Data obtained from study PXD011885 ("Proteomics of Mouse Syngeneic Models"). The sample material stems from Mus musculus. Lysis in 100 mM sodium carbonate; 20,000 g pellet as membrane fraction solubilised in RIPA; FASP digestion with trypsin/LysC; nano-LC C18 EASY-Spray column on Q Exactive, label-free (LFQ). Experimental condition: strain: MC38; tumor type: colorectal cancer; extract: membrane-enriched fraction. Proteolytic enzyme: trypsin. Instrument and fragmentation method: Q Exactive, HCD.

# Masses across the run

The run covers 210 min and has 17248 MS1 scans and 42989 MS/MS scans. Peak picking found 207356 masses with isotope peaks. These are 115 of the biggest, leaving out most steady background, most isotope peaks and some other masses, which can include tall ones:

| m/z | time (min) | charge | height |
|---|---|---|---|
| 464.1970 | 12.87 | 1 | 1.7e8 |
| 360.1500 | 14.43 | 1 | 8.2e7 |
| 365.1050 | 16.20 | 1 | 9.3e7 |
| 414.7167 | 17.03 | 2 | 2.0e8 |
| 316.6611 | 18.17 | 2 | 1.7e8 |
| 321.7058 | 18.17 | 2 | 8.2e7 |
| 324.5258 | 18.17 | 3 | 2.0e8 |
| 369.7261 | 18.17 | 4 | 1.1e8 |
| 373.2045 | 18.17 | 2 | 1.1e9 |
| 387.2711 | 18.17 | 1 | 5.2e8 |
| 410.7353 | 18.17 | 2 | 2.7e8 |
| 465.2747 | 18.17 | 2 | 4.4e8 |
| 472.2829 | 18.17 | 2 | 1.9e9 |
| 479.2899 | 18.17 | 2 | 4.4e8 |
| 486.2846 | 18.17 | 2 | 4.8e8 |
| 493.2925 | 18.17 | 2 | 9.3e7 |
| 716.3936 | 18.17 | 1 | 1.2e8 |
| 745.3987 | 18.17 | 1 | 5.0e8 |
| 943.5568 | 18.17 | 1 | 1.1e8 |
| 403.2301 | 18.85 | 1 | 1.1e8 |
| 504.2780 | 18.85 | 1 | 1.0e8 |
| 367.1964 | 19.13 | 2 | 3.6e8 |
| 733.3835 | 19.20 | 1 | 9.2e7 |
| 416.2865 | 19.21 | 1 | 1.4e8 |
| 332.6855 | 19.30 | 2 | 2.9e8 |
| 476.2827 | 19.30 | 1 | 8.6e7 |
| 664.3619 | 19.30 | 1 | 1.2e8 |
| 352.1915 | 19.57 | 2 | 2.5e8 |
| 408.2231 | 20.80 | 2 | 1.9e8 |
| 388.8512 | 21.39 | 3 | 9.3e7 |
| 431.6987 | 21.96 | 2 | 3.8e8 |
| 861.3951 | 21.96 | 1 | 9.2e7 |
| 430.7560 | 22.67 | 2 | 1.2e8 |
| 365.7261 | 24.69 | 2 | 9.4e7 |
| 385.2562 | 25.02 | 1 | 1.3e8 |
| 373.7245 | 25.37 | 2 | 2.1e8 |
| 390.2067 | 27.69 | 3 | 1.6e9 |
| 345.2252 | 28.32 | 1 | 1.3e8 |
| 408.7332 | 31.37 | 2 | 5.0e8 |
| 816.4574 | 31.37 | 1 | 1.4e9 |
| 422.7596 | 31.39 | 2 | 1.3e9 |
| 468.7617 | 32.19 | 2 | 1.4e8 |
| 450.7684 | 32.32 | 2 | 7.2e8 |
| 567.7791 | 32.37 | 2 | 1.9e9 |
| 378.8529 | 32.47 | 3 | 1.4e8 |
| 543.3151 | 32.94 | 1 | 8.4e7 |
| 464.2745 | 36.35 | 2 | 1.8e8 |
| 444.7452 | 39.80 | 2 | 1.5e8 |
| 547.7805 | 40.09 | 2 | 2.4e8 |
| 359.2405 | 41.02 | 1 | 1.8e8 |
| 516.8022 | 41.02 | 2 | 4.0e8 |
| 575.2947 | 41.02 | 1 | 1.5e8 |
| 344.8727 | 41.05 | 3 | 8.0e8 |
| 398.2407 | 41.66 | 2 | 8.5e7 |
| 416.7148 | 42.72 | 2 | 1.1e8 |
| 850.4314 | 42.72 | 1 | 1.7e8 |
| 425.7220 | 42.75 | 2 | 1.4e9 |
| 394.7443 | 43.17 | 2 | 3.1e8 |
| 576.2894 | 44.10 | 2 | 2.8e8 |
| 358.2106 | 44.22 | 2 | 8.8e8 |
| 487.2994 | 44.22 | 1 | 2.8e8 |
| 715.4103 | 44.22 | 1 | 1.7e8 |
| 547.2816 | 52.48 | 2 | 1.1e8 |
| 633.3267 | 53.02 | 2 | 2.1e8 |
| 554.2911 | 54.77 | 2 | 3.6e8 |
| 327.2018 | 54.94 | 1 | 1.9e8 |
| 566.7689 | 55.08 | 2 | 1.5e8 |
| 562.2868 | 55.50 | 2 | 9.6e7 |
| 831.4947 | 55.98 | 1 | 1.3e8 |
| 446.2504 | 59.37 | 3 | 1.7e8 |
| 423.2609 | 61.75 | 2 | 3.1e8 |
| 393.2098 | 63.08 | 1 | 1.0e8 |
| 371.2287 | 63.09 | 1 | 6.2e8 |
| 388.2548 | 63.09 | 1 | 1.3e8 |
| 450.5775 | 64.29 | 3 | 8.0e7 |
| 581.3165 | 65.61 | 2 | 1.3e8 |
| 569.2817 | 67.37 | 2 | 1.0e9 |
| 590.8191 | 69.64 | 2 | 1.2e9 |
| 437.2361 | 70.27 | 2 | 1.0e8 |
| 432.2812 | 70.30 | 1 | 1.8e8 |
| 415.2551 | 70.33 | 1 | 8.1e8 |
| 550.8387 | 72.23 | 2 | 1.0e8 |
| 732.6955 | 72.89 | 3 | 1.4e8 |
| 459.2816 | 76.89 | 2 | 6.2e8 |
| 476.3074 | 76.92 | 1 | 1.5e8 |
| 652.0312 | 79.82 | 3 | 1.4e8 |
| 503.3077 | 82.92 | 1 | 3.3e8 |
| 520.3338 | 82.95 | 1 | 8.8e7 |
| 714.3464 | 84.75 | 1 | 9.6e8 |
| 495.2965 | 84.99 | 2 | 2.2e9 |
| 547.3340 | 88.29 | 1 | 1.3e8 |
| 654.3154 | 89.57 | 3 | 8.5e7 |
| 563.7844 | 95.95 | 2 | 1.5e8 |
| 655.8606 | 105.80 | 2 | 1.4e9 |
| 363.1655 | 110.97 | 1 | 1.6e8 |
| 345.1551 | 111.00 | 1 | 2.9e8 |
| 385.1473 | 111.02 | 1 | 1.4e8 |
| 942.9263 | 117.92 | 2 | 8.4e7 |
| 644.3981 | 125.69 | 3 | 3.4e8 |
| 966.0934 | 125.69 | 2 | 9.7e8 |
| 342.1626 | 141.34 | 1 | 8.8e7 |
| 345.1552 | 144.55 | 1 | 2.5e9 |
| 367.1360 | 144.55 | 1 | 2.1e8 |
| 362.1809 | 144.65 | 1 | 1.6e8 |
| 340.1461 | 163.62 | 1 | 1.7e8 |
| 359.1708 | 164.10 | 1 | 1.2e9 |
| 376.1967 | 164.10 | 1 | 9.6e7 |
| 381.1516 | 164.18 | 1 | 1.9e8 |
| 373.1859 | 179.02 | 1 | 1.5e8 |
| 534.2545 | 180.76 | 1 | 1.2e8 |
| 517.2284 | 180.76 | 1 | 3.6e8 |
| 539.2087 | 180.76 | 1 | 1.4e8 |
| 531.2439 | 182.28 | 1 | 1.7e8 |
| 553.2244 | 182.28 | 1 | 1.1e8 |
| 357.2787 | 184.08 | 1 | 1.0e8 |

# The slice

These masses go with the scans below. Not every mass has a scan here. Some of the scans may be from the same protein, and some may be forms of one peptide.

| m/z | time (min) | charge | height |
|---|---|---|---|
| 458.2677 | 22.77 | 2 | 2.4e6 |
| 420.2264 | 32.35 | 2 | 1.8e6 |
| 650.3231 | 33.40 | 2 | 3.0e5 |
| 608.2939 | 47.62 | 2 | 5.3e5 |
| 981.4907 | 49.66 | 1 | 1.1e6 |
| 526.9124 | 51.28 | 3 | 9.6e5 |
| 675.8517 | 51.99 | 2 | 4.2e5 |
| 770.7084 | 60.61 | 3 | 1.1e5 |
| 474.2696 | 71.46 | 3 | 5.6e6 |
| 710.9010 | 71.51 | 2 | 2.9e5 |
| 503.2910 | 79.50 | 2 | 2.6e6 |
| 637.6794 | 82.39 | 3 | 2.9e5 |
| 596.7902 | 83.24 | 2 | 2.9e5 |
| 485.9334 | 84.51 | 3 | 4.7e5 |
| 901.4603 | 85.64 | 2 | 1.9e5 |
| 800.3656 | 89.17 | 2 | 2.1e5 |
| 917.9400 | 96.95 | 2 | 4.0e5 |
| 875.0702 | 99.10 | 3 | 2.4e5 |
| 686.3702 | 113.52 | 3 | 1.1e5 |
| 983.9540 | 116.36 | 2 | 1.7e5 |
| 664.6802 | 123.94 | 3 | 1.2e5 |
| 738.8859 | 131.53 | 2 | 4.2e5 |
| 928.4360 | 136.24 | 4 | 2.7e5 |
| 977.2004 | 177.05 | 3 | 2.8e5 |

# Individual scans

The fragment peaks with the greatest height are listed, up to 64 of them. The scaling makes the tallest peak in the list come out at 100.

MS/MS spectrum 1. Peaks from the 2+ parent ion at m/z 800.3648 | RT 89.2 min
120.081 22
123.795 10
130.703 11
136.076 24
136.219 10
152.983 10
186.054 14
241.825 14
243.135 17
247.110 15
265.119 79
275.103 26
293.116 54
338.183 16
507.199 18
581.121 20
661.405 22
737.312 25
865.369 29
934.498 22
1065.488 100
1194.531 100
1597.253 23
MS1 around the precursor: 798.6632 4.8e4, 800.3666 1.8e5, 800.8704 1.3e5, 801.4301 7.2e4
ID: EYLESLQC(+57.02)LDSDK (very likely, 90%)
Source protein: E3 SUMO-protein ligase RanBP2 (Ranbp2, Q9ERU9)
Peak identities: 136.076 is imm(Y) | 243.135 is int LE | 265.119 is a2 | 275.103 is b2-H2O | 293.116 is b2 | 737.312 is y6 | 865.369 is y7 | 1065.488 is y9 | 1194.531 is y10

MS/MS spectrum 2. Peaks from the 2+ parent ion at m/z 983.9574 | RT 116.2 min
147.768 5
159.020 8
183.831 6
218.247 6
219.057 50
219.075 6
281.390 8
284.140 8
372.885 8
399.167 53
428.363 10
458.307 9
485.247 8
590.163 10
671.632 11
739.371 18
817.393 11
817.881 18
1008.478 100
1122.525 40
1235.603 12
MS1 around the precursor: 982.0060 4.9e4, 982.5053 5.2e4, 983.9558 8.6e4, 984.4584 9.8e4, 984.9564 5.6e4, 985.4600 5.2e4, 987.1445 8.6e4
ID: FGEPWDLNPGDGAFYGPK (very likely, 90%)
Source protein: Threonine--tRNA ligase, mitochondrial (Tars2, Q3UQ84)
Peak identities: 284.140 is int PW | 399.167 is int PWD | 739.371 is y7 | 817.393 is y15²⁺ | 1008.478 is y10 | 1122.525 is y11 | 1235.603 is y12

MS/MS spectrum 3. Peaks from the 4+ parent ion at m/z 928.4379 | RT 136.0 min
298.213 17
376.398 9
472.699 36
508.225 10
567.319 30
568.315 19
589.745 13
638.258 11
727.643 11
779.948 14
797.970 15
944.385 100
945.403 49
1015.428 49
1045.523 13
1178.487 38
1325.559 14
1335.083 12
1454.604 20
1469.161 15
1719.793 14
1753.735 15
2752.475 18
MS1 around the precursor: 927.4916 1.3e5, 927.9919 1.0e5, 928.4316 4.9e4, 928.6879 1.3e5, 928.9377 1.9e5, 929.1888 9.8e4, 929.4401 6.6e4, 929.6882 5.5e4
ID: VVVAENFDDIVNEEDKDVLIEFYAPWC(+57.02)GHC(+57.02)K (toss-up, 60%)
Source protein: Protein disulfide-isomerase A3 (Pdia3, P27773), if the peptide is right
Peak identities: 298.213 is b3 | 472.699 is y7²⁺ | 508.225 is y8²⁺ | 589.745 is y9²⁺ | 944.385 is y7 | 1015.428 is y8 | 1178.487 is y9 | 1325.559 is y10 | 1454.604 is y11

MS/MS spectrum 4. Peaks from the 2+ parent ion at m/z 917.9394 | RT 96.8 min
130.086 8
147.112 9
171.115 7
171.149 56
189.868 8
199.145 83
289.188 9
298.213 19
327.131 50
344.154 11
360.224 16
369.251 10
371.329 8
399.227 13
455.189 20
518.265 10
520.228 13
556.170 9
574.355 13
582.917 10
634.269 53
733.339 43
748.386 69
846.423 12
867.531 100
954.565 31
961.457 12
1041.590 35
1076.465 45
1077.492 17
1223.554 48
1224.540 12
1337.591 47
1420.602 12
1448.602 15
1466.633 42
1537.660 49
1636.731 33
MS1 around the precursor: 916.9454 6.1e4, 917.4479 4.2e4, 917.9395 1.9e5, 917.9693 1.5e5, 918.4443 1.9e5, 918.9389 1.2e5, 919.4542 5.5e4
ID: VVVAENFDDIVNEEDK (near certain, 99%)
Source protein: Protein disulfide-isomerase A3 (Pdia3, P27773)
Peak identities: 130.086 is y1-NH3 | 147.112 is y1 | 171.115 is int VA | 171.149 is a2 | 199.145 is b2 | 298.213 is b3 | 369.251 is b4 | 399.227 is int VVAE | 520.228 is y4 | 634.269 is y5 | 733.339 is y6 | 846.423 is y7 | 961.457 is y8 | 1223.554 is y10 | 1337.591 is y11 | 1466.633 is y12 | 1537.660 is y13 | 1636.731 is y14

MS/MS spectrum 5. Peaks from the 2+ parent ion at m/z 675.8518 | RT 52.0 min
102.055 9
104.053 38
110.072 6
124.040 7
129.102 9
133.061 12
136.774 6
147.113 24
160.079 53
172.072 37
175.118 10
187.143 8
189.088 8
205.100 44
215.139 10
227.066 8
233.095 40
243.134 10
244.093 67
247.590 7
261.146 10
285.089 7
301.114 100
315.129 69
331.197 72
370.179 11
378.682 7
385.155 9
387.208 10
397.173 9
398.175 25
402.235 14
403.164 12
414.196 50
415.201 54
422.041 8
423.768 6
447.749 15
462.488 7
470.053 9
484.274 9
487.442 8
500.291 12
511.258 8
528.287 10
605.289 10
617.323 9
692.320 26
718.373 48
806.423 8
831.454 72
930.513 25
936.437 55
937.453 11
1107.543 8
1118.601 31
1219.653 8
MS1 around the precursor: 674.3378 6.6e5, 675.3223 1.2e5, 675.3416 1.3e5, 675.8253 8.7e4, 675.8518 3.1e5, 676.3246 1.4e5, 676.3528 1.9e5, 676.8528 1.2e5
ID: MTSTVLTNTAPSK (near certain, 99%)
Source protein: Mitochondrial antiviral-signaling protein (Mavs, Q8VCF0)
Peak identities: 104.053 is imm(M) | 129.102 is y1-H2O | 147.113 is y1 | 205.100 is a2 | 233.095 is b2 | 331.197 is y3 | 402.235 is y4 | 403.164 is b4-H2O | 617.323 is y6 | 718.373 is y7 | 831.454 is y8 | 930.513 is y9 | 1118.601 is y11 | 1219.653 is y12

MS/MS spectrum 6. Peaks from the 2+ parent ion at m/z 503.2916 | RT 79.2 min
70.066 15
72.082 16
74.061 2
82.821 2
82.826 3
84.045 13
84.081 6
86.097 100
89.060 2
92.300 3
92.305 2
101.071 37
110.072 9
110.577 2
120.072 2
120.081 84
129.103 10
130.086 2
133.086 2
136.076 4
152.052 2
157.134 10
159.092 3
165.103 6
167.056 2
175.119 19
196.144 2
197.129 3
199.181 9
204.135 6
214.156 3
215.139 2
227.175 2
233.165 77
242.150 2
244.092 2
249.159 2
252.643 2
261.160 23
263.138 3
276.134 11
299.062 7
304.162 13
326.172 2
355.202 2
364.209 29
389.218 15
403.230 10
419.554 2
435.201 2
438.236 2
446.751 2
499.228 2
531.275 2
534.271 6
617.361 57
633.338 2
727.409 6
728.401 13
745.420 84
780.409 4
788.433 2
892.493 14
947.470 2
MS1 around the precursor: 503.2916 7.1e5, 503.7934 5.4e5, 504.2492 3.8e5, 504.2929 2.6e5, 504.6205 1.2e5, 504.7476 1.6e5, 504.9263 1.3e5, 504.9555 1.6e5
ID: LFQLTVER (near certain, 99%)
Source protein: Vesicular integral-membrane protein VIP36 (Lman2, Q9DBH5)
Peak identities: 72.082 is imm(V) | 74.061 is imm(T) | 84.045 is imm(E-H2O) | 86.097 is imm(L/I) | 101.071 is imm(Q) | 120.081 is imm(F) | 175.119 is y1 | 197.129 is int LT-H2O | 214.156 is int QL-CO | 215.139 is int LT | 233.165 is a2 | 242.150 is int QL | 252.643 is y4²⁺ | 261.160 is b2 | 276.134 is int FQ | 304.162 is y2 | 364.209 is y6-H2O²⁺ | 389.218 is b3 | 403.230 is y3 | 438.236 is y7-NH3²⁺ | 446.751 is y7²⁺ | 617.361 is y5 | 727.409 is y6-H2O | 728.401 is y6-NH3 | 745.420 is y6 | 892.493 is y7

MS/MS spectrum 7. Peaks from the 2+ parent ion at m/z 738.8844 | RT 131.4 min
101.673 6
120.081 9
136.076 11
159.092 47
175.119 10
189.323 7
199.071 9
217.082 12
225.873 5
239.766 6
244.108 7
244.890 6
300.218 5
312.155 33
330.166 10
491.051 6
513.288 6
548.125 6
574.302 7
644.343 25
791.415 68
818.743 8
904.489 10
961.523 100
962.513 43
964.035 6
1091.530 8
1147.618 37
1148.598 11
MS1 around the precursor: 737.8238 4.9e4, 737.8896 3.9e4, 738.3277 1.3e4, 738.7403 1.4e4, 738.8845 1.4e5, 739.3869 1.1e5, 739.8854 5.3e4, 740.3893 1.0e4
ID: DTLWGLFNNLQR (near certain, 99%)
Source protein: Mitochondrial antiviral-signaling protein (Mavs, Q8VCF0)
Peak identities: 120.081 is imm(F) | 159.092 is imm(W) | 175.119 is y1 | 199.071 is b2-H2O | 217.082 is b2 | 244.108 is int WG | 312.155 is b3-H2O | 330.166 is b3 | 574.302 is y9²⁺ | 644.343 is y5 | 791.415 is y6 | 904.489 is y7 | 961.523 is y8

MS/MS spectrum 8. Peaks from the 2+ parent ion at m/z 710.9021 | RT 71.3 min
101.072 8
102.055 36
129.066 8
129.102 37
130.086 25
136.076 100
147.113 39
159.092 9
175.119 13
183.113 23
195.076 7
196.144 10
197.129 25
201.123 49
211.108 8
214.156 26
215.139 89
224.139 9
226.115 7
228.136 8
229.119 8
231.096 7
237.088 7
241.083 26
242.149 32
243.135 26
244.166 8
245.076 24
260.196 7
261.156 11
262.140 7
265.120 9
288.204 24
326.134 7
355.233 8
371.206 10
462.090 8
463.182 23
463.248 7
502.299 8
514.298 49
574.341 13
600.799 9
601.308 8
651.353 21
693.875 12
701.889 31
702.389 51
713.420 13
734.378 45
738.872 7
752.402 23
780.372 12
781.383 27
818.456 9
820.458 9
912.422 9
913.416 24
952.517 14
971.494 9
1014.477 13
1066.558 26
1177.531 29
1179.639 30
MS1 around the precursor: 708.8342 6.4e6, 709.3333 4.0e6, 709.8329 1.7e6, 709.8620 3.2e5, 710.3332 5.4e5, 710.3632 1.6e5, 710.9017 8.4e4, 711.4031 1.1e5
ID: QLLNSITHPEIR (near certain, 99%)
Source protein: Dephospho-CoA kinase domain-containing protein (Dcakd, Q8BHC4)
Peak identities: 101.072 is a1 | 102.055 is imm(E) | 175.119 is y1 | 214.156 is a2 | 224.139 is b2-H2O | 242.149 is b2 | 288.204 is y2 | 355.233 is b3 | 514.298 is y4 | 651.353 is y5 | 701.889 is prec-H2O²⁺ | 702.389 is prec-NH3²⁺ | 752.402 is y6 | 952.517 is y8 | 1066.558 is y9 | 1179.639 is y10

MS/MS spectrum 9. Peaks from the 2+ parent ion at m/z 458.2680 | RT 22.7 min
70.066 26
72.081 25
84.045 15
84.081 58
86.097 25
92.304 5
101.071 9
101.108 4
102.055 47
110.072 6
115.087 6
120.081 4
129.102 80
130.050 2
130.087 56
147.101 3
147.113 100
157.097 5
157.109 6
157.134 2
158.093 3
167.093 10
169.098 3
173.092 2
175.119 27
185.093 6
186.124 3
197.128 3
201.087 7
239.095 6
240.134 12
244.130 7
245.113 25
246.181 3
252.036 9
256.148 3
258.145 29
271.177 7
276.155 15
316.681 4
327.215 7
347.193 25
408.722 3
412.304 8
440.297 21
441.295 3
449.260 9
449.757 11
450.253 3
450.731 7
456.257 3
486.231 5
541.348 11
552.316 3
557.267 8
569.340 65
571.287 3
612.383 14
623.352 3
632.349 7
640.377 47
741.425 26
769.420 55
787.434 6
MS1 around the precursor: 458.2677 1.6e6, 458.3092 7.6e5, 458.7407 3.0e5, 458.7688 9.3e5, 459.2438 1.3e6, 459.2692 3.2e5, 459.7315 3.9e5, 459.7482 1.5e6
ID: RAVIEAEK (near certain, 99%)
Source protein: Erlin-1 (Erlin1, Q91X78)
Peak identities: 72.081 is imm(V) | 84.045 is imm(E-H2O) | 84.081 is imm(K-NH3) | 86.097 is imm(L/I) | 101.108 is imm(K) | 102.055 is imm(E) | 129.102 is y1-H2O | 130.087 is y1-NH3 | 147.113 is y1 | 173.092 is int EA-CO | 201.087 is int EA | 258.145 is y2-H2O | 276.155 is y2 | 327.215 is b3 | 347.193 is y3 | 412.304 is a4 | 440.297 is b4 | 449.260 is prec-H2O²⁺ | 449.757 is prec-NH3²⁺ | 541.348 is a5 | 552.316 is b5-NH3 | 569.340 is b5 | 612.383 is a6 | 623.352 is b6-NH3 | 640.377 is b6 | 741.425 is a7 | 769.420 is b7

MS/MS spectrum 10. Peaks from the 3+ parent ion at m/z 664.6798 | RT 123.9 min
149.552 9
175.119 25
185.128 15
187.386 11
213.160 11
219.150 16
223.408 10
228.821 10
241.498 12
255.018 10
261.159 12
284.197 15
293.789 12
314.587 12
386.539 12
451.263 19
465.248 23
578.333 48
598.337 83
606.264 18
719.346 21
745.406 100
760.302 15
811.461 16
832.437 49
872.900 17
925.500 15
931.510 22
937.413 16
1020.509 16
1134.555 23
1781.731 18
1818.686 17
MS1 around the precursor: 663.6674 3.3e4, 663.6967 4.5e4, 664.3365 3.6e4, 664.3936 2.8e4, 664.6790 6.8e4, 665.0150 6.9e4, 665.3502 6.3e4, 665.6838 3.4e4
ID: VDIHIPEDTNLFFLYR (near certain, 99%)
Source protein: UDP-GalNAc:beta-1,3-N-acetylgalactosaminyltransferase 1 (B3galnt1, Q920V1)
Peak identities: 175.119 is y1 | 261.159 is int LF | 451.263 is y3 | 465.248 is b4 | 578.333 is b5 | 598.337 is y4 | 745.406 is y5 | 1020.509 is b9 | 1134.555 is b10

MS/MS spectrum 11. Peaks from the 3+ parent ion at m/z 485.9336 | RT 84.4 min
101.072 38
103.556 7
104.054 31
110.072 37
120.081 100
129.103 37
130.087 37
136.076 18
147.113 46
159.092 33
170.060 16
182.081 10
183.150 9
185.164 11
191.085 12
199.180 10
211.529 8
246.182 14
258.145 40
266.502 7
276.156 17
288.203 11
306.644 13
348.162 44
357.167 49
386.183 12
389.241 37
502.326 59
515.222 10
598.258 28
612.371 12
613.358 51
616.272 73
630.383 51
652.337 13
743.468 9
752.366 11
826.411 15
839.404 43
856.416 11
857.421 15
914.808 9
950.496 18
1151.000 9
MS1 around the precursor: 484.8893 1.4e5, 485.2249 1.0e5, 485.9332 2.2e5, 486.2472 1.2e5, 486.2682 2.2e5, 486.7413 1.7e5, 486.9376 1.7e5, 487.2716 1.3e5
ID: TFHETPLQLLEK (near certain, 99%)
Source protein: Macrophage colony-stimulating factor 1 (Csf1, P07141)
Peak identities: 101.072 is imm(Q) | 110.072 is imm(H) | 120.081 is imm(F) | 129.103 is y1-H2O | 130.087 is y1-NH3 | 147.113 is y1 | 258.145 is y2-H2O | 276.156 is y2 | 348.162 is b6-H2O²⁺ | 357.167 is b6²⁺ | 386.183 is b3 | 389.241 is y3 | 502.326 is y4 | 515.222 is b4 | 598.258 is b5-H2O | 612.371 is y5-H2O | 613.358 is y5-NH3 | 616.272 is b5 | 630.383 is y5 | 743.468 is y6 | 826.411 is b7

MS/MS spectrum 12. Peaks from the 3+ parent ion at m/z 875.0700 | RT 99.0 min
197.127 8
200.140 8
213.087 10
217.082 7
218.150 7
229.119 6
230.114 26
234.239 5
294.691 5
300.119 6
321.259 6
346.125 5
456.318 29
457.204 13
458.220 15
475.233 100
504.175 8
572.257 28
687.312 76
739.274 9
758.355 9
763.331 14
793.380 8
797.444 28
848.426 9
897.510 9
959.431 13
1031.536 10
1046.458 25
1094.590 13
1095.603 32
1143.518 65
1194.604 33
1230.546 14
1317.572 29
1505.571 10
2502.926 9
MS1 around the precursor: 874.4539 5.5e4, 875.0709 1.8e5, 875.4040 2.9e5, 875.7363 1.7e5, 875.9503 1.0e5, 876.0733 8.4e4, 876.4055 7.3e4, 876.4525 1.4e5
ID: SSMSEQILDTTLSSPSSNAPDPC(+57.02)AK (very likely, 90%)
Source protein: Nuclear envelope pore membrane protein POM 121 (Pom121, Q8K3Z9)
Peak identities: 200.140 is y2-H2O | 213.087 is int PD | 217.082 is int SE | 218.150 is y2 | 229.119 is int LD | 457.204 is int PSSNA | 475.233 is y4 | 504.175 is b5-H2O | 572.257 is y11²⁺ | 687.312 is y6 | 758.355 is y7 | 763.331 is b7 | 959.431 is y9 | 1046.458 is y10 | 1143.518 is y11 | 1230.546 is y12 | 1317.572 is y13

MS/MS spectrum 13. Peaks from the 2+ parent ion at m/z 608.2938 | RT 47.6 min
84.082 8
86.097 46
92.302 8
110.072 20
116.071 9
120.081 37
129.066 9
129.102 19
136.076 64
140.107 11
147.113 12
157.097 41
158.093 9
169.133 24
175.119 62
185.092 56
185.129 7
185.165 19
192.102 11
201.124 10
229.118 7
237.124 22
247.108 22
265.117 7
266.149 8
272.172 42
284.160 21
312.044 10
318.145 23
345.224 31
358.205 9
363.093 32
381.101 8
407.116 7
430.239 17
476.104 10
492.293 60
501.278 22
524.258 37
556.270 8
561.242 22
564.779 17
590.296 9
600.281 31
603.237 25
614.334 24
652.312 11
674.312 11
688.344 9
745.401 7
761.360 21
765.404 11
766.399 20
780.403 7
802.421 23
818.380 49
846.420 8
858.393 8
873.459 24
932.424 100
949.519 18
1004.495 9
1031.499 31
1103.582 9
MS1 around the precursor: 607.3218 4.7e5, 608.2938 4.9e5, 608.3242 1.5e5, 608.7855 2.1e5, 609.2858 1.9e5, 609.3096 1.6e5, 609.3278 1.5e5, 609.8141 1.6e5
ID: SPVNGSLC(+57.02)EPR (near certain, 99%)
Source protein: Nuclear envelope pore membrane protein POM 121 (Pom121, Q8K3Z9)
Peak identities: 86.097 is imm(L/I) | 157.097 is a2 | 158.093 is y1-NH3 | 175.119 is y1 | 185.092 is b2 | 266.149 is b3-H2O | 272.172 is y2 | 284.160 is b3 | 556.270 is y10-NH3²⁺ | 561.242 is y4 | 564.779 is y10²⁺ | 761.360 is y6 | 818.380 is y7 | 932.424 is y8 | 1031.499 is y9

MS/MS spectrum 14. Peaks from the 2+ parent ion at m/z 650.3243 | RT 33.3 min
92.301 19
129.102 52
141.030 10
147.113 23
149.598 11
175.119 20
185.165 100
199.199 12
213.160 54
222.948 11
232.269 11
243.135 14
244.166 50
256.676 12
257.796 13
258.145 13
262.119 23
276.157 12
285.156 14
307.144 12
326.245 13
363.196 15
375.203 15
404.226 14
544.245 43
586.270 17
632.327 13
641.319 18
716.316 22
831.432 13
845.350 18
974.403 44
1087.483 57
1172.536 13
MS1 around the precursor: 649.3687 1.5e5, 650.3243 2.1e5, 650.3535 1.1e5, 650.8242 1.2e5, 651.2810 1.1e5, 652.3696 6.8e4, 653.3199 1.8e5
ID: IVIEEGC(+57.02)HSQK (near certain, 99%)
Source protein: DNA-directed RNA polymerase I subunit RPA2 (Polr1b, P70700)
Peak identities: 129.102 is y1-H2O | 147.113 is y1 | 185.165 is a2 | 213.160 is b2 | 243.135 is int IE | 258.145 is y2-NH3 | 326.245 is b3 | 544.245 is y9²⁺ | 641.319 is prec-H2O²⁺ | 716.316 is y6 | 845.350 is y7 | 974.403 is y8 | 1087.483 is y9

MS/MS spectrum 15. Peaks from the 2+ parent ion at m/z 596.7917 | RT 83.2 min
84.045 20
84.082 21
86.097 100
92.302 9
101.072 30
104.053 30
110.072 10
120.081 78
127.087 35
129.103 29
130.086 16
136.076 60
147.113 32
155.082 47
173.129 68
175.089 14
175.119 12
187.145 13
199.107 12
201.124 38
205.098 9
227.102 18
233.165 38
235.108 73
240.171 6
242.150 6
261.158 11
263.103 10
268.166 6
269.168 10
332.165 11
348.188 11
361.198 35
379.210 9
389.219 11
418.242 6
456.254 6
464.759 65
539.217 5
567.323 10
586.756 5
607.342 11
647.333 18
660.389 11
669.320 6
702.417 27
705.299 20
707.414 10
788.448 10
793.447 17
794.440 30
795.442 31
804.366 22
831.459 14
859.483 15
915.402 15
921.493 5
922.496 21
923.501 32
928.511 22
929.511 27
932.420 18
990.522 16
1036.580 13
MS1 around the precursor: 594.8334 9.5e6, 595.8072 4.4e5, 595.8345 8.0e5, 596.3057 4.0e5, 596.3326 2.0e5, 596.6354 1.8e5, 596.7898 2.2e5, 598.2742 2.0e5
ID: FLQVNDDWR (near certain, 99%)
Source protein: Dol-P-Man:Man(7)GlcNAc(2)-PP-Dol alpha-1,6-mannosyltransferase (Alg12, Q8VDB2)
Peak identities: 84.045 is imm(Q-NH3) | 86.097 is imm(L/I) | 101.072 is imm(Q) | 120.081 is imm(F) | 175.119 is y1 | 233.165 is a2 | 261.158 is b2 | 361.198 is y2 | 389.219 is b3 | 705.299 is y5 | 804.366 is y6 | 915.402 is y7-NH3 | 932.420 is y7

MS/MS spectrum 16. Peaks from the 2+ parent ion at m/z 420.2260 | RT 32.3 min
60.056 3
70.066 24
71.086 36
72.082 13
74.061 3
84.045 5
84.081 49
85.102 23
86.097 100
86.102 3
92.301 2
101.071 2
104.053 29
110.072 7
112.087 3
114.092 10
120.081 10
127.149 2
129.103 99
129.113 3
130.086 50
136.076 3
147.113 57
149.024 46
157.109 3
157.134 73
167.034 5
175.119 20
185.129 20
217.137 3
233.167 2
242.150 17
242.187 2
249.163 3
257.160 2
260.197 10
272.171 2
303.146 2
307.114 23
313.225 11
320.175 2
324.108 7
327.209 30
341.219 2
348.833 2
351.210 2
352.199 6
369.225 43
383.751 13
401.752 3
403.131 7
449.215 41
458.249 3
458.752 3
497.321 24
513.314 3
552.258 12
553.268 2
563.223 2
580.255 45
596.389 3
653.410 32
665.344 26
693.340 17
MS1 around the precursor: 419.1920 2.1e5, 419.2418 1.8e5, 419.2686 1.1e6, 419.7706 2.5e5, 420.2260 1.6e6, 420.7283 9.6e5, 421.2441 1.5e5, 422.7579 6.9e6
ID: no confident match

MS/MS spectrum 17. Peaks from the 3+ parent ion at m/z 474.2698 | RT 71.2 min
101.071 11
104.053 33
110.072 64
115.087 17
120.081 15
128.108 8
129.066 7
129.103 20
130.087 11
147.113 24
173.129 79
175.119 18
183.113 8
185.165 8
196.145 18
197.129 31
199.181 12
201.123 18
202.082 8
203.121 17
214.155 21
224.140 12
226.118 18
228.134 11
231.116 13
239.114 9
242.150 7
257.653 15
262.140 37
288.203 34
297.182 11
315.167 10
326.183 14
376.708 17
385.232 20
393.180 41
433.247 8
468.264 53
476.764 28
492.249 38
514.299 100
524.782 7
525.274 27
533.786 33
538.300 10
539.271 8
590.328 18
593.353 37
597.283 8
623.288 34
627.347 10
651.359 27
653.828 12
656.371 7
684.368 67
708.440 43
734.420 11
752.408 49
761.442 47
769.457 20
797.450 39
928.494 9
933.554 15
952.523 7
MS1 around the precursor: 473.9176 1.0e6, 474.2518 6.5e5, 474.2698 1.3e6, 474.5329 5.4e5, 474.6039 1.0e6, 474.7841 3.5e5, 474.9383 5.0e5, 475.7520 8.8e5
Same neutral mass as scan 8, at another charge and at about the same time. Recurring here: scan 8's b2, y1, y2, y4, y5, y6 and y8.
ID: QLLNSITHPEIR (near certain, 99%)
Source protein: Dephospho-CoA kinase domain-containing protein (Dcakd, Q8BHC4)
Peak identities: 101.071 is a1 | 110.072 is imm(H) | 175.119 is y1 | 214.155 is a2 | 224.140 is b2-H2O | 242.150 is b2 | 257.653 is y4²⁺ | 288.203 is y2 | 315.167 is int LNS | 326.183 is y5²⁺ | 376.708 is y6²⁺ | 433.247 is y7²⁺ | 468.264 is prec-H2O³⁺ | 476.764 is y8²⁺ | 514.299 is y4 | 524.782 is y9-H2O²⁺ | 525.274 is y9-NH3²⁺ | 533.786 is y9²⁺ | 538.300 is b5-H2O | 590.328 is y10²⁺ | 651.359 is y5 | 752.408 is y6 | 952.523 is y8

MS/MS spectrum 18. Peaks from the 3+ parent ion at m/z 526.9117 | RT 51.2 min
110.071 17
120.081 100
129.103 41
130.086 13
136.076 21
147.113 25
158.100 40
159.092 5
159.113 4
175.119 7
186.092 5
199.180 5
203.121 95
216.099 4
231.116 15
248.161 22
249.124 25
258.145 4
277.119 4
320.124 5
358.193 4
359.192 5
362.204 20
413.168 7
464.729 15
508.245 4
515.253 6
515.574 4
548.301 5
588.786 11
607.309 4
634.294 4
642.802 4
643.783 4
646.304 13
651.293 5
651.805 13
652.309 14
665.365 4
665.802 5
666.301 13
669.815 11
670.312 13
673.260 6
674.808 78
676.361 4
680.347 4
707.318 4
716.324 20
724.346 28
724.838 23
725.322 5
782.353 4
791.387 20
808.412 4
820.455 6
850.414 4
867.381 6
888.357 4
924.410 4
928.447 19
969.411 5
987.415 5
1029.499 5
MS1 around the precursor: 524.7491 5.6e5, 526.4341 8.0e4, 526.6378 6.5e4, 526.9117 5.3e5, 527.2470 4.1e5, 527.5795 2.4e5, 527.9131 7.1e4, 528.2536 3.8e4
ID: MVGDFTHDQSVSQK (near certain, 99%)
Source protein: MKIAA0225 protein (Nup205, Q6ZQG1)
Peak identities: 110.071 is imm(H) | 120.081 is imm(F) | 129.103 is y1-H2O | 130.086 is y1-NH3 | 147.113 is y1 | 203.121 is a2 | 216.099 is int QS | 231.116 is b2 | 249.124 is int FT | 258.145 is y2-NH3 | 320.124 is int GDF | 362.204 is y3 | 464.729 is y8²⁺ | 515.253 is y9²⁺ | 548.301 is y5 | 588.786 is y10²⁺ | 643.783 is b12-H2O²⁺ | 646.304 is y11²⁺ | 665.802 is y12-H2O²⁺ | 666.301 is y12-NH3²⁺ | 674.808 is y12²⁺ | 676.361 is y6 | 724.346 is y13²⁺ | 791.387 is y7 | 928.447 is y8 | 1029.499 is y9

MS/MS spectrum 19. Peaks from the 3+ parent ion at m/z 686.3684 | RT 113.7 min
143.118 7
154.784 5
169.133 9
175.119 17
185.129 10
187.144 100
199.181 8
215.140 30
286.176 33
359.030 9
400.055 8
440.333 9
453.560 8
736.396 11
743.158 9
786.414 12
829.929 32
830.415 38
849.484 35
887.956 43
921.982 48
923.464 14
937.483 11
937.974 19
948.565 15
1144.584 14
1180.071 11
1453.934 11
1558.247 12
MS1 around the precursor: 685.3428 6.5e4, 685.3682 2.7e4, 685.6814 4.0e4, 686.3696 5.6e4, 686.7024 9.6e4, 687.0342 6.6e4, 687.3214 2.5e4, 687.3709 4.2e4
ID: TLALSLEDEHVLYGDIIR (very likely, 90%)
Source protein: UDP-GalNAc:beta-1,3-N-acetylgalactosaminyltransferase 1 (B3galnt1, Q920V1)
Peak identities: 175.119 is y1 | 185.129 is int LA | 187.144 is a2 | 215.140 is b2 | 286.176 is b3 | 736.396 is y6 | 786.414 is y13²⁺ | 829.929 is y14²⁺ | 849.484 is y7 | 921.982 is y16²⁺ | 948.565 is y8

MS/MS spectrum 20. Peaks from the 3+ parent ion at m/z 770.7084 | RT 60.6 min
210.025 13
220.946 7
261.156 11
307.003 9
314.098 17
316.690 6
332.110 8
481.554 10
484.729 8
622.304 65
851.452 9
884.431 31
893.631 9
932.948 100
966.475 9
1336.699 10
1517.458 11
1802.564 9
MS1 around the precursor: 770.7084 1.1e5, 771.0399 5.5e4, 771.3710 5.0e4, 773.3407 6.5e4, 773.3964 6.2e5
ID: EDSLPPEEAREPSGESPIQNK via the M+1 peak (toss-up, 60%)
Source protein: Erlin-1 (Erlin1, Q91X78), if the peptide is right
Peak identities: 261.156 is y2 | 314.098 is b3-H2O | 332.110 is b3 | 884.431 is y16²⁺ | 932.948 is y17²⁺

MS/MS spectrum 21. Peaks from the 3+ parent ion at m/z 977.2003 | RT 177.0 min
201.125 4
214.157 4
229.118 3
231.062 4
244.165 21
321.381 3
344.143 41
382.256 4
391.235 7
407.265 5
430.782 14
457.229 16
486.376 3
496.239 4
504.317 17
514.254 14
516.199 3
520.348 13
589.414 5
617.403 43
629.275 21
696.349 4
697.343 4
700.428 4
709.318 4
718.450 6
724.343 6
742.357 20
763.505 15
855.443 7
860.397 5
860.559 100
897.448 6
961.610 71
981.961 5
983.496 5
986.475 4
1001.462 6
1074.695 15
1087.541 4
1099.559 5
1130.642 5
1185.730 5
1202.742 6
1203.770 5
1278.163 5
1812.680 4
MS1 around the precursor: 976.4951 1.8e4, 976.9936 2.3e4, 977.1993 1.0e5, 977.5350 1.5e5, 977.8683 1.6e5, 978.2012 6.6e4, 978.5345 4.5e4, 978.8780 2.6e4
ID: DDLLGDILQDLNTETAQITPPPVLIPK (near certain, 99%)
Source protein: DNA polymerase alpha catalytic subunit (Pola1, P33609)
Peak identities: 201.125 is int DL-CO | 229.118 is int DL | 231.062 is b2 | 244.165 is y2 | 344.143 is b3 | 382.256 is y7²⁺ | 391.235 is int PPPV | 407.265 is int PPVL | 430.782 is y8²⁺ | 457.229 is b4 | 496.239 is b5-H2O | 504.317 is int PPPVL | 514.254 is b5 | 520.348 is int PPVLI | 617.403 is int PPPVLI | 629.275 is b6 | 724.343 is b7-H2O | 742.357 is b7 | 763.505 is y7 | 855.443 is b8 | 860.559 is y8 | 961.610 is y9 | 983.496 is b9 | 1074.695 is y10 | 1185.730 is y11-NH3 | 1202.742 is y11

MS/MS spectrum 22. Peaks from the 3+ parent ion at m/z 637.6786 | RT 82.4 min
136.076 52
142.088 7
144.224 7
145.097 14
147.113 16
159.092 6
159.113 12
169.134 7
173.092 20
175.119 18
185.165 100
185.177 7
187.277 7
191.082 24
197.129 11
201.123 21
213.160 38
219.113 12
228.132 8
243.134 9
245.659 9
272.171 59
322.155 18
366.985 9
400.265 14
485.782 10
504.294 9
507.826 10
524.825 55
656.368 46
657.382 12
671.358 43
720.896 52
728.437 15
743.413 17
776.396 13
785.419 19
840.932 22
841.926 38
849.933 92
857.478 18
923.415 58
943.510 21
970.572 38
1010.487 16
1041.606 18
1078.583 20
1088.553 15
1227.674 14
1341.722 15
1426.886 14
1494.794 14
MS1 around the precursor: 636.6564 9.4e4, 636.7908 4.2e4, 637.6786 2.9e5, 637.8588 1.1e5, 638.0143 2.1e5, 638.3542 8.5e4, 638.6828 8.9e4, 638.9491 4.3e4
ID: LVEEVNGEALESQLKPR (near certain, 99%)
Source protein: Exonuclease 3'-5' domain-containing protein 2 (Exd2, Q8VEG4)
Peak identities: 175.119 is y1 | 185.165 is a2 | 213.160 is b2 | 243.134 is int LE | 272.171 is y2 | 400.265 is y3 | 485.782 is y8²⁺ | 671.358 is y12²⁺ | 720.896 is y13²⁺ | 728.437 is y6 | 776.396 is y14-H2O²⁺ | 785.419 is y14²⁺ | 840.932 is y15-H2O²⁺ | 849.933 is y15²⁺ | 857.478 is y7 | 970.572 is y8 | 1041.606 is y9 | 1227.674 is y11 | 1341.722 is y12

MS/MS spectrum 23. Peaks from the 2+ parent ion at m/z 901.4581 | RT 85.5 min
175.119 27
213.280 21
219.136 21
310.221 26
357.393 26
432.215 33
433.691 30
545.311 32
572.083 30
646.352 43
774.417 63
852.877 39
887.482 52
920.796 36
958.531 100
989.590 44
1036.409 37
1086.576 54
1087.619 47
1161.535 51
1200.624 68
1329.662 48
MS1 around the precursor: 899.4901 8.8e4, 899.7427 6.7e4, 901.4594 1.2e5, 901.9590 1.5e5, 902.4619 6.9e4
ID: EGSSLQNQALQTLQER (near certain, 99%)
Source protein: Golgin subfamily A member 5 (Golga5, Q9QYE6)
Peak identities: 175.119 is y1 | 432.215 is y3 | 545.311 is y4 | 646.352 is y5 | 774.417 is y6 | 887.482 is y7 | 958.531 is y8 | 1086.576 is y9 | 1200.624 is y10

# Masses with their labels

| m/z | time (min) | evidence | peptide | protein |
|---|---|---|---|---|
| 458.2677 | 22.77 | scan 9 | RAVIEAEK | Erlin1 |
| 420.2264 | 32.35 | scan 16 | unassigned | - |
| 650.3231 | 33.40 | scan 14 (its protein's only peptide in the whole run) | IVIEEGC(+57.02)HSQK | Polr1b (rests on one peptide) |
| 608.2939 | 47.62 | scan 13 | SPVNGSLC(+57.02)EPR | Pom121 |
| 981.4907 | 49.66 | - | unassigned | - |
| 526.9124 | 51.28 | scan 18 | MVGDFTHDQSVSQK | Nup205 |
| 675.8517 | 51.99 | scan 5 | MTSTVLTNTAPSK | Mavs |
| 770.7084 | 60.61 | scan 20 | EDSLPPEEAREPSGESPIQNK via the M+1 peak (uncertain) | Erlin1, if the peptide is right |
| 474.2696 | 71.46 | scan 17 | QLLNSITHPEIR | Dcakd |
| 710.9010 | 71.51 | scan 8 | QLLNSITHPEIR | Dcakd |
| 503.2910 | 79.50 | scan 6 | LFQLTVER | Lman2 |
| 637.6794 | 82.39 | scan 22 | LVEEVNGEALESQLKPR | Exd2 |
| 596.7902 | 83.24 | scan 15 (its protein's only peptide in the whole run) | FLQVNDDWR | Alg12 (rests on one peptide) |
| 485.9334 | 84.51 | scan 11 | TFHETPLQLLEK | Csf1 |
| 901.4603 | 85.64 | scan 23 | EGSSLQNQALQTLQER | Golga5 |
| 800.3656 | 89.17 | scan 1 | EYLESLQC(+57.02)LDSDK | Ranbp2 |
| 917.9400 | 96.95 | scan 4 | VVVAENFDDIVNEEDK | Pdia3 |
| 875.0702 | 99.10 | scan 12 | SSMSEQILDTTLSSPSSNAPDPC(+57.02)AK | Pom121 |
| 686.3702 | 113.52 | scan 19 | TLALSLEDEHVLYGDIIR | B3galnt1 |
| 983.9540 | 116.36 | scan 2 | FGEPWDLNPGDGAFYGPK | Tars2 |
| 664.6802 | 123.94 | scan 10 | VDIHIPEDTNLFFLYR | B3galnt1 |
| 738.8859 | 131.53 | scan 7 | DTLWGLFNNLQR | Mavs |
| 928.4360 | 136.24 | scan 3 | VVVAENFDDIVNEEDKDVLIEFYAPWC(+57.02)GHC(+57.02)K (uncertain) | Pdia3, if the peptide is right |
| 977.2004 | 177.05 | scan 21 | DDLLGDILQDLNTETAQITPPPVLIPK | Pola1 |

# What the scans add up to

- Scans 5 and 7: 2 peptides of Mitochondrial antiviral-signaling protein (Mavs, Q8VCF0). These scans cover residues 53-64 and 313-325 of its 503 residues.
- Scans 10 and 19: 2 peptides of UDP-GalNAc:beta-1,3-N-acetylgalactosaminyltransferase 1 (B3galnt1, Q920V1). These scans cover residues 128-145 and 279-294 of its 331 residues.
- Scans 12 and 13: 2 peptides of Nuclear envelope pore membrane protein POM 121 (Pom121, Q8K3Z9). These scans cover residues 105-115 and 260-284 of its 1200 residues.